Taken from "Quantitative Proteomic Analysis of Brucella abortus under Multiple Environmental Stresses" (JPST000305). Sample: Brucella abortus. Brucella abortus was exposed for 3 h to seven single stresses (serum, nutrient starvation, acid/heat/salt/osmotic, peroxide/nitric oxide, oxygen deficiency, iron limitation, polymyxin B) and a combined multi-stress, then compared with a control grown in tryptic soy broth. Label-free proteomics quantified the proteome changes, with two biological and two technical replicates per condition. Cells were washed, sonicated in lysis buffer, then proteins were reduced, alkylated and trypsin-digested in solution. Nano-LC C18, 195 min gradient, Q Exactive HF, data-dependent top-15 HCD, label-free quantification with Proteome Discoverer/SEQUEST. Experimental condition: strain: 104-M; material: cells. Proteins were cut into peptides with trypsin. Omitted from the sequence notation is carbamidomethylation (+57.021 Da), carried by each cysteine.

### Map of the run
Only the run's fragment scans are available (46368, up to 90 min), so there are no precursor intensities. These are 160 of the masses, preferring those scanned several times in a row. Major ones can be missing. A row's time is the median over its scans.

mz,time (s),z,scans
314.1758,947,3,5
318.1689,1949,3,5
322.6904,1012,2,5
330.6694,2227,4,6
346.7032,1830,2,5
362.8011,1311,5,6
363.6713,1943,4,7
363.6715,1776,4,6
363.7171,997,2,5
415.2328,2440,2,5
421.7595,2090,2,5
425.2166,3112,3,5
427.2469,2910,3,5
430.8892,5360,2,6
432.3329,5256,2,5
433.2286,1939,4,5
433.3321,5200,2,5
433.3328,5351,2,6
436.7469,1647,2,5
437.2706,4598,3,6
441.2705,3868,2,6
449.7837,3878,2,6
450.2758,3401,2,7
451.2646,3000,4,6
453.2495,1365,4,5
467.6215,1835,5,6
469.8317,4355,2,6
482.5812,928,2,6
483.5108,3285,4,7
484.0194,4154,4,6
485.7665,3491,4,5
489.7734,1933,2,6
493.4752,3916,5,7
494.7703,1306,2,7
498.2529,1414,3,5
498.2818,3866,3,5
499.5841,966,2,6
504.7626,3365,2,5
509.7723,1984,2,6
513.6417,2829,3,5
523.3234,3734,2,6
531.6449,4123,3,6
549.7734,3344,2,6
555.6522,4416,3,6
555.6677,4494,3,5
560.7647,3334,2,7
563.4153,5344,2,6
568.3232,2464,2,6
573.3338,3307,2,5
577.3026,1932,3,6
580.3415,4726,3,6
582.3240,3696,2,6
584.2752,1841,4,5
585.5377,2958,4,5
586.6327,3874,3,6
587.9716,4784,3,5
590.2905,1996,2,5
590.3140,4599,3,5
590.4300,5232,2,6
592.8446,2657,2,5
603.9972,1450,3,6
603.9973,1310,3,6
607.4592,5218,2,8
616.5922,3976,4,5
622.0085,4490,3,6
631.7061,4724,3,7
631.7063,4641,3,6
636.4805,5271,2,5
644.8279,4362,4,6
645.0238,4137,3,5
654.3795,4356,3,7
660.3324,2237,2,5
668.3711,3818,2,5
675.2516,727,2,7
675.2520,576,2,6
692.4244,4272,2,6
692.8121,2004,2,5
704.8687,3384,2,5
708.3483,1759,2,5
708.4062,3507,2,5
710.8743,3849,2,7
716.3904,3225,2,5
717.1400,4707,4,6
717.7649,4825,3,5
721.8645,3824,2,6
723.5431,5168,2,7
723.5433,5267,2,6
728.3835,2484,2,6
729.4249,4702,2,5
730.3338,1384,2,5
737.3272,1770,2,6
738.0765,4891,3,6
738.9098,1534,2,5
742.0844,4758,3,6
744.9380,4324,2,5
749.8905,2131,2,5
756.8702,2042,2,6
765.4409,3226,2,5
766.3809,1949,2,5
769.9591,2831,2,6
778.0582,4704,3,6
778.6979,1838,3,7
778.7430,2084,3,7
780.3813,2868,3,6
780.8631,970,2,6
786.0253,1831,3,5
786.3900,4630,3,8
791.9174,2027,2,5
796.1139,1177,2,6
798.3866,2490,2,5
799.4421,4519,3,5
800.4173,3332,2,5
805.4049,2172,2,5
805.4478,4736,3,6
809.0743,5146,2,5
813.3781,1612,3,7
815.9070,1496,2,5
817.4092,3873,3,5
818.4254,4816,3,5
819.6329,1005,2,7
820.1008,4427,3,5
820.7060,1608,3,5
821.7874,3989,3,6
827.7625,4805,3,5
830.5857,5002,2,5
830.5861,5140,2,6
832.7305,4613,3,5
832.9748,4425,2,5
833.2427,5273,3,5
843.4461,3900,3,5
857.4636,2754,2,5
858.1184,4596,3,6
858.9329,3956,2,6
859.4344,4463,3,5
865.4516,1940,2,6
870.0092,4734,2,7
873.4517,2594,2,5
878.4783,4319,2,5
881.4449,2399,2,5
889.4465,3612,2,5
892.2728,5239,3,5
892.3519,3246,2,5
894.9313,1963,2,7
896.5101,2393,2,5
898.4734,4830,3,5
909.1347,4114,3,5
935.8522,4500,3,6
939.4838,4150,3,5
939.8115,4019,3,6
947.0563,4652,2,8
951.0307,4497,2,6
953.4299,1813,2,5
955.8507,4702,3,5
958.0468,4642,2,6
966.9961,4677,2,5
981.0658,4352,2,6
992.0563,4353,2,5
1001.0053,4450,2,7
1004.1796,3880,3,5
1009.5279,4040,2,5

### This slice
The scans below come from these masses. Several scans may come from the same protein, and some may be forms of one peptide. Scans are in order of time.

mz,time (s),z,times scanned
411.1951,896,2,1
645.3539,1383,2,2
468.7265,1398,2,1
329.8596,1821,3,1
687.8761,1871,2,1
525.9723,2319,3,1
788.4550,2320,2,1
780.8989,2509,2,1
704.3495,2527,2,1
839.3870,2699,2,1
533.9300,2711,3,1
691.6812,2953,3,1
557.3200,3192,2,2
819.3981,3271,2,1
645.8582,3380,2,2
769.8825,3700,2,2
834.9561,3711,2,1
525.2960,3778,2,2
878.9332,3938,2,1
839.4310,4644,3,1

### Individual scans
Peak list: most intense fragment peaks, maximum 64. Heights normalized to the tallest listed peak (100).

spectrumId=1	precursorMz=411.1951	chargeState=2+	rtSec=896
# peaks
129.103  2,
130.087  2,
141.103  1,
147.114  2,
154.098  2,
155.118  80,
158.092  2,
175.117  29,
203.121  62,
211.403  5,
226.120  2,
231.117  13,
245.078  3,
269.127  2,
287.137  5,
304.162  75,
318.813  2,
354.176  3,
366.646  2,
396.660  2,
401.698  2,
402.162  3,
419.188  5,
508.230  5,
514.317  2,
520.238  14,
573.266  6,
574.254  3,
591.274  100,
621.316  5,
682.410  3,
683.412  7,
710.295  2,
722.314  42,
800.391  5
Top candidate: VMATDER
Match probability: 0.99
From: DNA repair protein RecN (recN, Q57C88)
Annotated peaks: y1-17 = 158.092 | y1 = 175.117 | a2 = 203.121 | b2 = 231.117 | internal DE = 245.078 | y2-17 = 287.137 | y2 = 304.162 | y3-17 = 402.162 | y3 = 419.188 | y4 = 520.238 | y5-18 = 573.266 | y5 = 591.274 | y6 = 722.314

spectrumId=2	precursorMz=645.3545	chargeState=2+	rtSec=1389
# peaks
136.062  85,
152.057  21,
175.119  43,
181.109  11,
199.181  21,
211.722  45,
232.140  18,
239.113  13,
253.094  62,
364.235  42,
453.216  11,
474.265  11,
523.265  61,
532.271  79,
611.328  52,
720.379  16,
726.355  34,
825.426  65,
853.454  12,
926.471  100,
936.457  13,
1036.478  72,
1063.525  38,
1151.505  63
Top candidate: LIHTVDHIEGR
Match probability: 0.99
From: Anthranilate synthase (trpE, Q57BU9)
Annotated peaks: y1 = 175.119 | a2 = 199.181 | y2 = 232.140 | internal HT = 239.113 | internal DH = 253.094 | b3 = 364.235 | y4 = 474.265 | y9-18(2+) = 523.265 | y9(2+) = 532.271 | y5 = 611.328 | y6 = 726.355 | y7 = 825.426 | y8 = 926.471 | y9 = 1063.525

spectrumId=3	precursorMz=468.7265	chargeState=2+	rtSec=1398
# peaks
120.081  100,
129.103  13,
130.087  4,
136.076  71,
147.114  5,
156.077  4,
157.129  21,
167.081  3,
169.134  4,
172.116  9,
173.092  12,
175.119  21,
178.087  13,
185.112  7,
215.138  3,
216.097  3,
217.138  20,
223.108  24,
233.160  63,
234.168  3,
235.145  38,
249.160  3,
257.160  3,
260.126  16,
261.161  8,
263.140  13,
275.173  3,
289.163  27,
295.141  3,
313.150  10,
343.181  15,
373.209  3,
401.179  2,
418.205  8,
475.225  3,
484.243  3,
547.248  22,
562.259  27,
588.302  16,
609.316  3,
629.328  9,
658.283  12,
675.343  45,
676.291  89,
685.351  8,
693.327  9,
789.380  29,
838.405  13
Top candidate: FLEENER
Match probability: 0.99
From: Anthranilate synthase (trpE, Q57BU9)
Annotated peaks: Imm-F = 120.081 | y1 = 175.119 | b2 = 261.161 | y3-17 = 401.179 | y3 = 418.205 | y4 = 547.248 | y5-18 = 658.283 | y5 = 676.291 | y6 = 789.380
Further peaks fit a co-eluting peptide: VYLSADNR (2+), giving b2 = 263.140 | y2 = 289.163 | y4 = 475.225 | y5 = 562.259 | y6 = 675.343 | y7 = 838.405

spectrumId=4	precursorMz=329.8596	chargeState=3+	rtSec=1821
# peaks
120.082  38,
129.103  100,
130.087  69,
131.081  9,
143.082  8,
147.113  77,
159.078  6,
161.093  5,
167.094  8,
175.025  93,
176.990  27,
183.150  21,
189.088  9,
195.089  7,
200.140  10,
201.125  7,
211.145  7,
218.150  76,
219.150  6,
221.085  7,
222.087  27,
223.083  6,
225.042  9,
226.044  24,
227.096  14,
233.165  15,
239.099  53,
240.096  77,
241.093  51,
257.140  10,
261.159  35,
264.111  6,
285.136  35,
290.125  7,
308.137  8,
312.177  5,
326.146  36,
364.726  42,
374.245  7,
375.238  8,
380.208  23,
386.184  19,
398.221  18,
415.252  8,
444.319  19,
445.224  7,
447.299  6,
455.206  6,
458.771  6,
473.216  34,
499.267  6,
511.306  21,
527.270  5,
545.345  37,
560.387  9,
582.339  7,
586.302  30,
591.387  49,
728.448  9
Top candidate: ASTHFLIAK
Match probability: 0.99
From: DNA repair protein RecN (recN, Q57C88)
Annotated peaks: Imm-F = 120.082 | y1-18 = 129.103 | y1-17 = 130.087 | a2 = 131.081 | y1 = 147.113 | b2 = 159.078 | y2-18 = 200.140 | y2-17 = 201.125 | y2 = 218.150 | internal STH-18 = 308.137 | internal STH = 326.146 | y6(2+) = 364.726 | internal FLI = 374.245 | internal THF = 386.184 | internal HFL = 398.221 | y7(2+) = 415.252 | y4 = 444.319 | y8(2+) = 458.771 | internal STHF = 473.216 | internal THFL = 499.267 | internal HFLI = 511.306 | y5 = 591.387 | y6 = 728.448

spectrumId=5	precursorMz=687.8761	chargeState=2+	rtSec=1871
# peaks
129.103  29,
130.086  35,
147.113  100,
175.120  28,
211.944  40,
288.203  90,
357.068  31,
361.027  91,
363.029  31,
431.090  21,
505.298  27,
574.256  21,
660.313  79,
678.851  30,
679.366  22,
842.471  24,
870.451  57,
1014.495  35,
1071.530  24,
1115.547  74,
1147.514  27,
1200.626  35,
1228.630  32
Top candidate: RIETCPISGTIK
Match probability: 0.90
From: Anthranilate synthase (trpE, Q57BU9)
Annotated peaks: y1-18 = 129.103 | y1-17 = 130.086 | y1 = 147.113 | y5 = 505.298 | b5 = 660.313 | precursor-17(2+) = 679.366 | b7 = 870.451 | b9 = 1014.495 | b10 = 1115.547 | y11-18 = 1200.626 | b11 = 1228.630

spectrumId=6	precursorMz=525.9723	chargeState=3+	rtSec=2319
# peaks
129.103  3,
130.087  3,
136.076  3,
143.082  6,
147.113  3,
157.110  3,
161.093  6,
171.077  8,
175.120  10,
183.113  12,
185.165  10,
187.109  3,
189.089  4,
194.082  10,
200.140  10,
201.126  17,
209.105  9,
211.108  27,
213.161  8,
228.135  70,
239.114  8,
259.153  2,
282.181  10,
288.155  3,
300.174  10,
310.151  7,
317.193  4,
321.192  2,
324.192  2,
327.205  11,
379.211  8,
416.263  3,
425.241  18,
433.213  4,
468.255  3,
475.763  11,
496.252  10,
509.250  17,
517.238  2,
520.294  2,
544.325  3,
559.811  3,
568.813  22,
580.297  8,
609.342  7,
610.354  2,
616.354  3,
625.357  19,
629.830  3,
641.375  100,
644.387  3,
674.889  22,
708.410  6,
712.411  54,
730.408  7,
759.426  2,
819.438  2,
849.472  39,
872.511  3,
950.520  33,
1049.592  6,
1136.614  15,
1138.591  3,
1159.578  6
Top candidate: VQVLSVTHAPQVAAR
Match probability: 0.99
From: DNA repair protein RecN (recN, Q57C88)
Annotated peaks: internal AA = 143.082 | y1-18 = 157.110 | y1 = 175.120 | internal VL-28 = 185.165 | internal SV = 187.109 | a2 = 200.140 | internal HA = 209.105 | b2-17 = 211.108 | internal VL = 213.161 | b2 = 228.135 | internal TH = 239.114 | internal SVT = 288.155 | internal THA = 310.151 | y3 = 317.193 | y6(2+) = 321.192 | b3 = 327.205 | y4 = 416.263 | y8(2+) = 425.241 | y9(2+) = 475.763 | precursor-17(3+) = 520.294 | y5 = 544.325 | y11-18(2+) = 559.811 | y11(2+) = 568.813 | y12-18(2+) = 616.354 | y12(2+) = 625.357 | y6 = 641.375 | y13(2+) = 674.889 | y7 = 712.411 | y14-17(2+) = 730.408 | y8 = 849.472 | y9 = 950.520 | y10 = 1049.592 | y11 = 1136.614

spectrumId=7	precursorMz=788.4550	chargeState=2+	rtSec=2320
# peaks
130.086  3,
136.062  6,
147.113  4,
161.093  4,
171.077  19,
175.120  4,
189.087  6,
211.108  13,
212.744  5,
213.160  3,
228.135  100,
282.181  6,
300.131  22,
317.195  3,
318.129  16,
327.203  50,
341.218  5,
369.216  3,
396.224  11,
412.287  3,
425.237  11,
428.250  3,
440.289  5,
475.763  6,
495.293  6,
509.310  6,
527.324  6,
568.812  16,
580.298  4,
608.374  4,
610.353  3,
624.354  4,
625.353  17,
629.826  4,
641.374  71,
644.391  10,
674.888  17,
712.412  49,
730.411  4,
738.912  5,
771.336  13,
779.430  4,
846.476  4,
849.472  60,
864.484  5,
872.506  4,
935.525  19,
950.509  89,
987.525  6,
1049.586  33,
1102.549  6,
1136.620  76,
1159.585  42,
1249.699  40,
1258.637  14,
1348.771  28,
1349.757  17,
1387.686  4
Same neutral mass as scan 6, in a different charge state and at about the same time. Shared peaks include scan 6's y8(2+), y9, y9(2+), y10, y11, y11(2+), y12(2+) and y13(2+).
Top candidate: VQVLSVTHAPQVAAR
Match probability: 0.99
From: DNA repair protein RecN (recN, Q57C88)
Annotated peaks: y1 = 175.120 | b2-17 = 211.108 | internal VL = 213.160 | b2 = 228.135 | y3 = 317.195 | b3 = 327.203 | internal QVL = 341.218 | internal APQV = 396.224 | y8(2+) = 425.237 | internal QVLS = 428.250 | b4 = 440.289 | y9(2+) = 475.763 | b5-18 = 509.310 | b5 = 527.324 | y11(2+) = 568.812 | b6-18 = 608.374 | y6-17 = 624.354 | y12(2+) = 625.353 | y6 = 641.374 | y13(2+) = 674.888 | y7 = 712.412 | y14-17(2+) = 730.411 | y14(2+) = 738.912 | b8-18 = 846.476 | y8 = 849.472 | b8 = 864.484 | b9 = 935.525 | y9 = 950.509 | y10 = 1049.586 | y11 = 1136.620 | y12 = 1249.699 | y13 = 1348.771
Further peaks fit a co-eluting peptide: STEVGDDIDRPLMK (2+), giving y1 = 147.113 | b2 = 189.087 | b3 = 318.129 | y5 = 644.391 | y7 = 872.506 | y8 = 987.525 | y10 = 1159.585 | y12 = 1387.686

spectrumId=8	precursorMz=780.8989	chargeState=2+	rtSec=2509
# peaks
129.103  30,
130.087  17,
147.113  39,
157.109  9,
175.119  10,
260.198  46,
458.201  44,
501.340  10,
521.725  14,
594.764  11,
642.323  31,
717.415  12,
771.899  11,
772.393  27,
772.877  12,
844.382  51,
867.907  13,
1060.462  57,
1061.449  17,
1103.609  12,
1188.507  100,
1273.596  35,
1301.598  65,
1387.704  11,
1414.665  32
Top candidate: RGEDAISDSEQILK
Match probability: 0.99
From: Anthranilate synthase (trpE, Q57BU9)
Annotated peaks: y1-18 = 129.103 | y1-17 = 130.087 | y1 = 147.113 | y2 = 260.198 | b4 = 458.201 | y4 = 501.340 | b10-18(2+) = 521.725 | b11(2+) = 594.764 | b6 = 642.323 | y6 = 717.415 | precursor-18(2+) = 771.899 | precursor-17(2+) = 772.393 | b8 = 844.382 | b10 = 1060.462 | y10 = 1103.609 | b11 = 1188.507 | b12 = 1301.598

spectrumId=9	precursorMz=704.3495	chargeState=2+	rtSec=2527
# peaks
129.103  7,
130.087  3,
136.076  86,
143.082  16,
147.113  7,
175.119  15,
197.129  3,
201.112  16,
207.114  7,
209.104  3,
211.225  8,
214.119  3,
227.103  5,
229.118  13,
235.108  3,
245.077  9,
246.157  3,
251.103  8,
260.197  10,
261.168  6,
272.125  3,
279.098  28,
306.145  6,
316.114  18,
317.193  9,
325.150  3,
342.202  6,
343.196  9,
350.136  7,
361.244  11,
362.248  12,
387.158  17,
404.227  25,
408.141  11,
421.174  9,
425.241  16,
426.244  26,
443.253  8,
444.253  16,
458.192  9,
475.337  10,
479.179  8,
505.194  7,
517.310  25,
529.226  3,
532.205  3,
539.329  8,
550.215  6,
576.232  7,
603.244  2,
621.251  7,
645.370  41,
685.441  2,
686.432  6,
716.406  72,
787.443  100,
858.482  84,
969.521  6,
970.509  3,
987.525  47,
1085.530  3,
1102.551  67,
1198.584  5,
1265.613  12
Top candidate: AAYDEAAAQLSAAR
Match probability: 0.99
From: DNA repair protein RecN (recN, Q57C88)
Annotated peaks: Imm-Y = 136.076 | b2 = 143.082 | y1 = 175.119 | internal AY-28 = 207.114 | internal AAA = 214.119 | internal AY = 235.108 | internal DE = 245.077 | y2 = 246.157 | internal YD-28 = 251.103 | internal EAA = 272.125 | internal YD = 279.098 | b3 = 306.145 | internal DEA = 316.114 | y3 = 317.193 | internal LSAA = 343.196 | internal AYD = 350.136 | y4 = 404.227 | internal YDE = 408.141 | b4 = 421.174 | internal AYDE = 479.179 | y5 = 517.310 | b5-18 = 532.205 | b5 = 550.215 | b6-18 = 603.244 | b6 = 621.251 | y6 = 645.370 | y7 = 716.406 | y8 = 787.443 | y9 = 858.482 | y10-18 = 969.521 | y10 = 987.525 | y11-17 = 1085.530 | y11 = 1102.551 | y12 = 1265.613

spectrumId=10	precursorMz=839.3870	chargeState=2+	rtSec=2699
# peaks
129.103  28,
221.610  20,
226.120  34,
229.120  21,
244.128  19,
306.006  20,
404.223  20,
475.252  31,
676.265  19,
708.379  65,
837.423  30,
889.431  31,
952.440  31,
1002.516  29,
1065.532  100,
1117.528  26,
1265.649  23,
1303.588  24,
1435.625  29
Top candidate: DKMDADLADLDAGAEK
Match probability: 0.90
From: DNA repair protein RecN (recN, Q57C88)
Annotated peaks: y1-18 = 129.103 | b2-18 = 226.120 | b2 = 244.128 | y5 = 475.252 | b6 = 676.265 | y9 = 889.431 | y10 = 1002.516 | y11 = 1117.528 | y13 = 1303.588
Further peaks fit a co-eluting peptide: IDGQSILDEPGHELR (2+), giving b2 = 229.120 | y6 = 708.379 | y7 = 837.423 | y9 = 1065.532 | y11 = 1265.649

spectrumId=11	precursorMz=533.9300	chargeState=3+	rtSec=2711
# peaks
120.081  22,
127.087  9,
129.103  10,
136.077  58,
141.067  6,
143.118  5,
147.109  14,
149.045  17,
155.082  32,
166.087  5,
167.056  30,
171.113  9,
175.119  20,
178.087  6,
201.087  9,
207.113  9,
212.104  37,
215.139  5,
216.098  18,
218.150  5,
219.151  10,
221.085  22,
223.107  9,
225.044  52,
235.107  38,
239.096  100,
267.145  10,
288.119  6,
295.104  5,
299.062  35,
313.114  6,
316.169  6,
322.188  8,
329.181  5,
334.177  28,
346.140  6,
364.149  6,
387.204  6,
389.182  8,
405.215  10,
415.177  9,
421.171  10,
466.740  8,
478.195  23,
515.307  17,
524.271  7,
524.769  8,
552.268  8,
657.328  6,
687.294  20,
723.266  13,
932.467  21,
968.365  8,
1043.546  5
Top candidate: no peptide assigned

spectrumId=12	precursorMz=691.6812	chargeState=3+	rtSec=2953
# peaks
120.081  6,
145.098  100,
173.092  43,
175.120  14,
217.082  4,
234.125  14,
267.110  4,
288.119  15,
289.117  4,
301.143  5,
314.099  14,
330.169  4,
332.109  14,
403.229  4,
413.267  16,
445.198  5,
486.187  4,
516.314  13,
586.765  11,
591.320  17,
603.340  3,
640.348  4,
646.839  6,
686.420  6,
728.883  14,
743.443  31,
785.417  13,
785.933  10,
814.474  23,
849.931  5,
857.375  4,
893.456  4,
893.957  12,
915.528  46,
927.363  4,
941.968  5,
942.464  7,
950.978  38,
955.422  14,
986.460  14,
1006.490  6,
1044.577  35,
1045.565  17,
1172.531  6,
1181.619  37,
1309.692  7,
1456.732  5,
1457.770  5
Top candidate: TADSEIFQHETAGGIIVER
Match probability: 0.99
From: Anthranilate synthase (trpE, Q57BU9)
Annotated peaks: Imm-F = 120.081 | a2 = 145.098 | b2 = 173.092 | y1 = 175.120 | internal SE = 217.082 | internal HE = 267.110 | b3 = 288.119 | internal DSE-18 = 314.099 | internal SEI = 330.169 | internal DSE = 332.109 | y3 = 403.229 | b5-18 = 486.187 | y4 = 516.314 | y11(2+) = 591.320 | y12-17(2+) = 646.839 | y6 = 686.420 | y13(2+) = 728.883 | y7 = 743.443 | y14(2+) = 785.417 | y8 = 814.474 | y15(2+) = 849.931 | y16(2+) = 893.456 | y9 = 915.528 | y17-18(2+) = 941.968 | y17-17(2+) = 942.464 | y17(2+) = 950.978 | y10 = 1044.577 | y11 = 1181.619 | y12 = 1309.692 | y13 = 1456.732

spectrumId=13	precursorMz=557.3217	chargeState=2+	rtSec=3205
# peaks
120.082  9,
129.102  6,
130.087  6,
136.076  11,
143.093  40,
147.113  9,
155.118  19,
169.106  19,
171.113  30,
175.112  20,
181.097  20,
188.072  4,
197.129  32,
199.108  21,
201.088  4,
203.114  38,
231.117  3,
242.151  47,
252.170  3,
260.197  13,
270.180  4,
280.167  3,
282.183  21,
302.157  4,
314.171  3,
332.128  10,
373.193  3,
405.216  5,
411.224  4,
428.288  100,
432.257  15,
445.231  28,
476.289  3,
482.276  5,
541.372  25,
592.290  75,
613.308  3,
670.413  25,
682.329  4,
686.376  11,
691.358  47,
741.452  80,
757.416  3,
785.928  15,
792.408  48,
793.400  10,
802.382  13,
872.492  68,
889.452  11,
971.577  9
Top candidate: AAVMAELPALK
Match probability: 0.99
From: DNA repair protein RecN (recN, Q57C88)
Annotated peaks: y1-18 = 129.102 | y1-17 = 130.087 | y1 = 147.113 | b3 = 242.151 | y2 = 260.197 | internal LPA = 282.183 | internal AEL = 314.171 | internal MAE = 332.128 | b4 = 373.193 | internal AELP = 411.224 | y4 = 428.288 | y5 = 541.372 | y6 = 670.413 | y7 = 741.452 | y8 = 872.492

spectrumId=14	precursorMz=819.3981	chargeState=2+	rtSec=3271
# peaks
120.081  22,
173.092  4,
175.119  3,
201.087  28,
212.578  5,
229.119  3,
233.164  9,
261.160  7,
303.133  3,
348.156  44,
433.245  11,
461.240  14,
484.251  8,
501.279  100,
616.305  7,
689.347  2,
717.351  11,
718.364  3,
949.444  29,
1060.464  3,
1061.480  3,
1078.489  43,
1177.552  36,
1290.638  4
Top candidate: AEFIVEMTTDPQTR
Match probability: 0.99
From: DNA repair protein RecN (recN, Q57C88)
Annotated peaks: Imm-F = 120.081 | a2 = 173.092 | y1 = 175.119 | b2 = 201.087 | internal VE = 229.119 | internal FI-28 = 233.164 | internal FI = 261.160 | b3 = 348.156 | a4 = 433.245 | b4 = 461.240 | y4-17 = 484.251 | y4 = 501.279 | y5 = 616.305 | b6 = 689.347 | y6 = 717.351 | y8 = 949.444 | y9-18 = 1060.464 | y9 = 1078.489 | y10 = 1177.552 | y11 = 1290.638

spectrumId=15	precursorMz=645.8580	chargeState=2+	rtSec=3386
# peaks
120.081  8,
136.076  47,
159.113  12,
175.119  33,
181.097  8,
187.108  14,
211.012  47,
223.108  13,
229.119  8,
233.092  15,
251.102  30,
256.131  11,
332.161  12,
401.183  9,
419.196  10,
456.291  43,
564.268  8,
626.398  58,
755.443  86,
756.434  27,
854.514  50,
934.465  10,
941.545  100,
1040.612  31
Top candidate: YSVSVEGLPALR
Match probability: 0.99
From: DNA repair protein RecN (recN, Q57C88)
Annotated peaks: Imm-Y = 136.076 | internal SV-28 = 159.113 | y1 = 175.119 | internal SV = 187.108 | a2 = 223.108 | internal VE = 229.119 | b2-18 = 233.092 | b2 = 251.102 | b3-18 = 332.161 | b4-18 = 419.196 | y4 = 456.291 | y6 = 626.398 | y7 = 755.443 | y8 = 854.514 | y9 = 941.545 | y10 = 1040.612

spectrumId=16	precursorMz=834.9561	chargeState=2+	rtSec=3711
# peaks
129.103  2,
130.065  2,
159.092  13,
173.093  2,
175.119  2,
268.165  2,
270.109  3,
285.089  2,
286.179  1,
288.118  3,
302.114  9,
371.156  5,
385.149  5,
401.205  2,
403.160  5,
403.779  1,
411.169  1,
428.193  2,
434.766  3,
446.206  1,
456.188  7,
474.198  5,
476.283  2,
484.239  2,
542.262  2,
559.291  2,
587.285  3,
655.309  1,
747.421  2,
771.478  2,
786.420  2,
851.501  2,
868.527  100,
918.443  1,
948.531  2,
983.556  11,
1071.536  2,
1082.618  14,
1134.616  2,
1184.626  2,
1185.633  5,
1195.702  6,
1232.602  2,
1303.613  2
Top candidate: WDTAIVDPPVVITSR
Match probability: 0.99
From: Anthranilate synthase (trpE, Q57BU9)
Annotated peaks: Imm-W = 159.092 | internal TA = 173.093 | y1 = 175.119 | internal TAI-18 = 268.165 | internal DTA-18 = 270.109 | internal TAI = 286.179 | internal DTA = 288.118 | b2 = 302.114 | b3-18 = 385.149 | internal DTAI = 401.205 | b3 = 403.160 | y8(2+) = 434.766 | a4 = 446.206 | b4-18 = 456.188 | b4 = 474.198 | y4 = 476.283 | a5 = 559.291 | b5 = 587.285 | y7 = 771.478 | y8-17 = 851.501 | y8 = 868.527 | y9 = 983.556 | y10 = 1082.618 | y11 = 1195.702

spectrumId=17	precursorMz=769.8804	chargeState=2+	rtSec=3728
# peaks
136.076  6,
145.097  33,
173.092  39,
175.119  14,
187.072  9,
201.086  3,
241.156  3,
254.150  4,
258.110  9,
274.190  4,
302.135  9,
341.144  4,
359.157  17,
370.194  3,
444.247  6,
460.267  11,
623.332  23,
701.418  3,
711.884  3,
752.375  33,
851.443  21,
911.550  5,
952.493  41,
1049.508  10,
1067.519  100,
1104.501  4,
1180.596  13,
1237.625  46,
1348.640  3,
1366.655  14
Top candidate: TAEGIDTVEYWVR
Match probability: 0.99
From: DNA repair protein RecN (recN, Q57C88)
Annotated peaks: Imm-Y = 136.076 | a2 = 145.097 | b2 = 173.092 | y1 = 175.119 | internal EG = 187.072 | internal AE = 201.086 | internal AEG = 258.110 | y2 = 274.190 | b3 = 302.135 | b4-18 = 341.144 | b4 = 359.157 | y3 = 460.267 | y4 = 623.332 | y5 = 752.375 | y6 = 851.443 | y7 = 952.493 | y8-18 = 1049.508 | y8 = 1067.519 | y9 = 1180.596 | y10 = 1237.625 | y11 = 1366.655

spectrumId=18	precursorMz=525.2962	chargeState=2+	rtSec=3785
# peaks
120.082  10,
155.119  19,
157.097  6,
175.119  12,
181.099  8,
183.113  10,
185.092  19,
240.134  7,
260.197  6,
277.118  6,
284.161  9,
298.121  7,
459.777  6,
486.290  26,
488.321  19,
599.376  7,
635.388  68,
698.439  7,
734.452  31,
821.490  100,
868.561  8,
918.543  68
Top candidate: MPSVFTVLR
Match probability: 0.99
From: Anthranilate synthase (trpE, Q57BU9)
Annotated peaks: Imm-F = 120.082 | internal PS-28 = 157.097 | y1 = 175.119 | internal PS = 185.092 | internal PSV = 284.161 | b3-18 = 298.121 | y8(2+) = 459.777 | y4 = 488.321 | y5 = 635.388 | y6 = 734.452 | y7 = 821.490 | y8 = 918.543

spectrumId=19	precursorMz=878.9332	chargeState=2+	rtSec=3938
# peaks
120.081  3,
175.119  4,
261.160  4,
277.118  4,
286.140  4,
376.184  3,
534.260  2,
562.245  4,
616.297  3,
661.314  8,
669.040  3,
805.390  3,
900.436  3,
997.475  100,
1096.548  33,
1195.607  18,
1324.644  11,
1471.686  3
Top candidate: GDLFEVVPGQTFYER
Match probability: 0.99
From: Anthranilate synthase (trpE, Q57BU9)
Annotated peaks: Imm-F = 120.081 | y1 = 175.119 | internal LF = 261.160 | internal FE = 277.118 | b3 = 286.140 | internal DLF = 376.184 | b5 = 562.245 | b6 = 661.314 | y7 = 900.436 | y8 = 997.475 | y9 = 1096.548 | y10 = 1195.607 | y11 = 1324.644

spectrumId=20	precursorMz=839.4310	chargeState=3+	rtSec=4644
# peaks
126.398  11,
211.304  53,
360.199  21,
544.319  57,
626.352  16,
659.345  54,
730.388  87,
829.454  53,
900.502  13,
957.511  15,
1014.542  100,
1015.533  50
Top candidate: GSAPTLVFDEIDTGVGGAVADAIGQR
Match probability: 0.90
From: DNA repair protein RecN (recN, Q57C88)
Annotated peaks: y3 = 360.199 | y5 = 544.319 | b7 = 626.352 | y6 = 659.345 | y7 = 730.388 | y8 = 829.454 | y9 = 900.502 | y10 = 957.511 | y11 = 1014.542

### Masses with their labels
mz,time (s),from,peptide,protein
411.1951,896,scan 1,VMATDER,recN
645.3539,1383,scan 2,LIHTVDHIEGR,trpE
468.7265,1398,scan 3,FLEENER,trpE
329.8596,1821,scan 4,ASTHFLIAK,recN
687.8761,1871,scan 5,RIETCPISGTIK,trpE
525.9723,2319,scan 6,VQVLSVTHAPQVAAR,recN
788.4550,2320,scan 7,VQVLSVTHAPQVAAR,recN
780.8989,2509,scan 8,RGEDAISDSEQILK,trpE
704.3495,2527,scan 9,AAYDEAAAQLSAAR,recN
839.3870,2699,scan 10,DKMDADLADLDAGAEK,recN
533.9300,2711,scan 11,not assigned,-
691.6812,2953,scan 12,TADSEIFQHETAGGIIVER,trpE
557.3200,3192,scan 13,AAVMAELPALK,recN
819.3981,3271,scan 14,AEFIVEMTTDPQTR,recN
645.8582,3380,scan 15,YSVSVEGLPALR,recN
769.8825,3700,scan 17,TAEGIDTVEYWVR,recN
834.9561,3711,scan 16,WDTAIVDPPVVITSR,trpE
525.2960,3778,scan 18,MPSVFTVLR,trpE
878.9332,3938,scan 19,GDLFEVVPGQTFYER,trpE
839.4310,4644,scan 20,GSAPTLVFDEIDTGVGGAVADAIGQR,recN

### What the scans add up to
- Scans 1, 4, 6, 7, 9, 10, 13, 14, 15, 17 and 20: 10 peptides of DNA repair protein RecN (recN, Q57C88). These scans cover residues 314-341, 354-367, 376-386, 390-416, 450-475, 483-506 and 520-526 of its 559 residues.
- Scans 2, 3, 5, 8, 12, 16, 18 and 19: 8 peptides of Anthranilate synthase (trpE, Q57BU9). These scans cover residues 5-23, 62-76, 135-143, 262-276, 323-348, 393-403 and 434-440 of its 731 residues.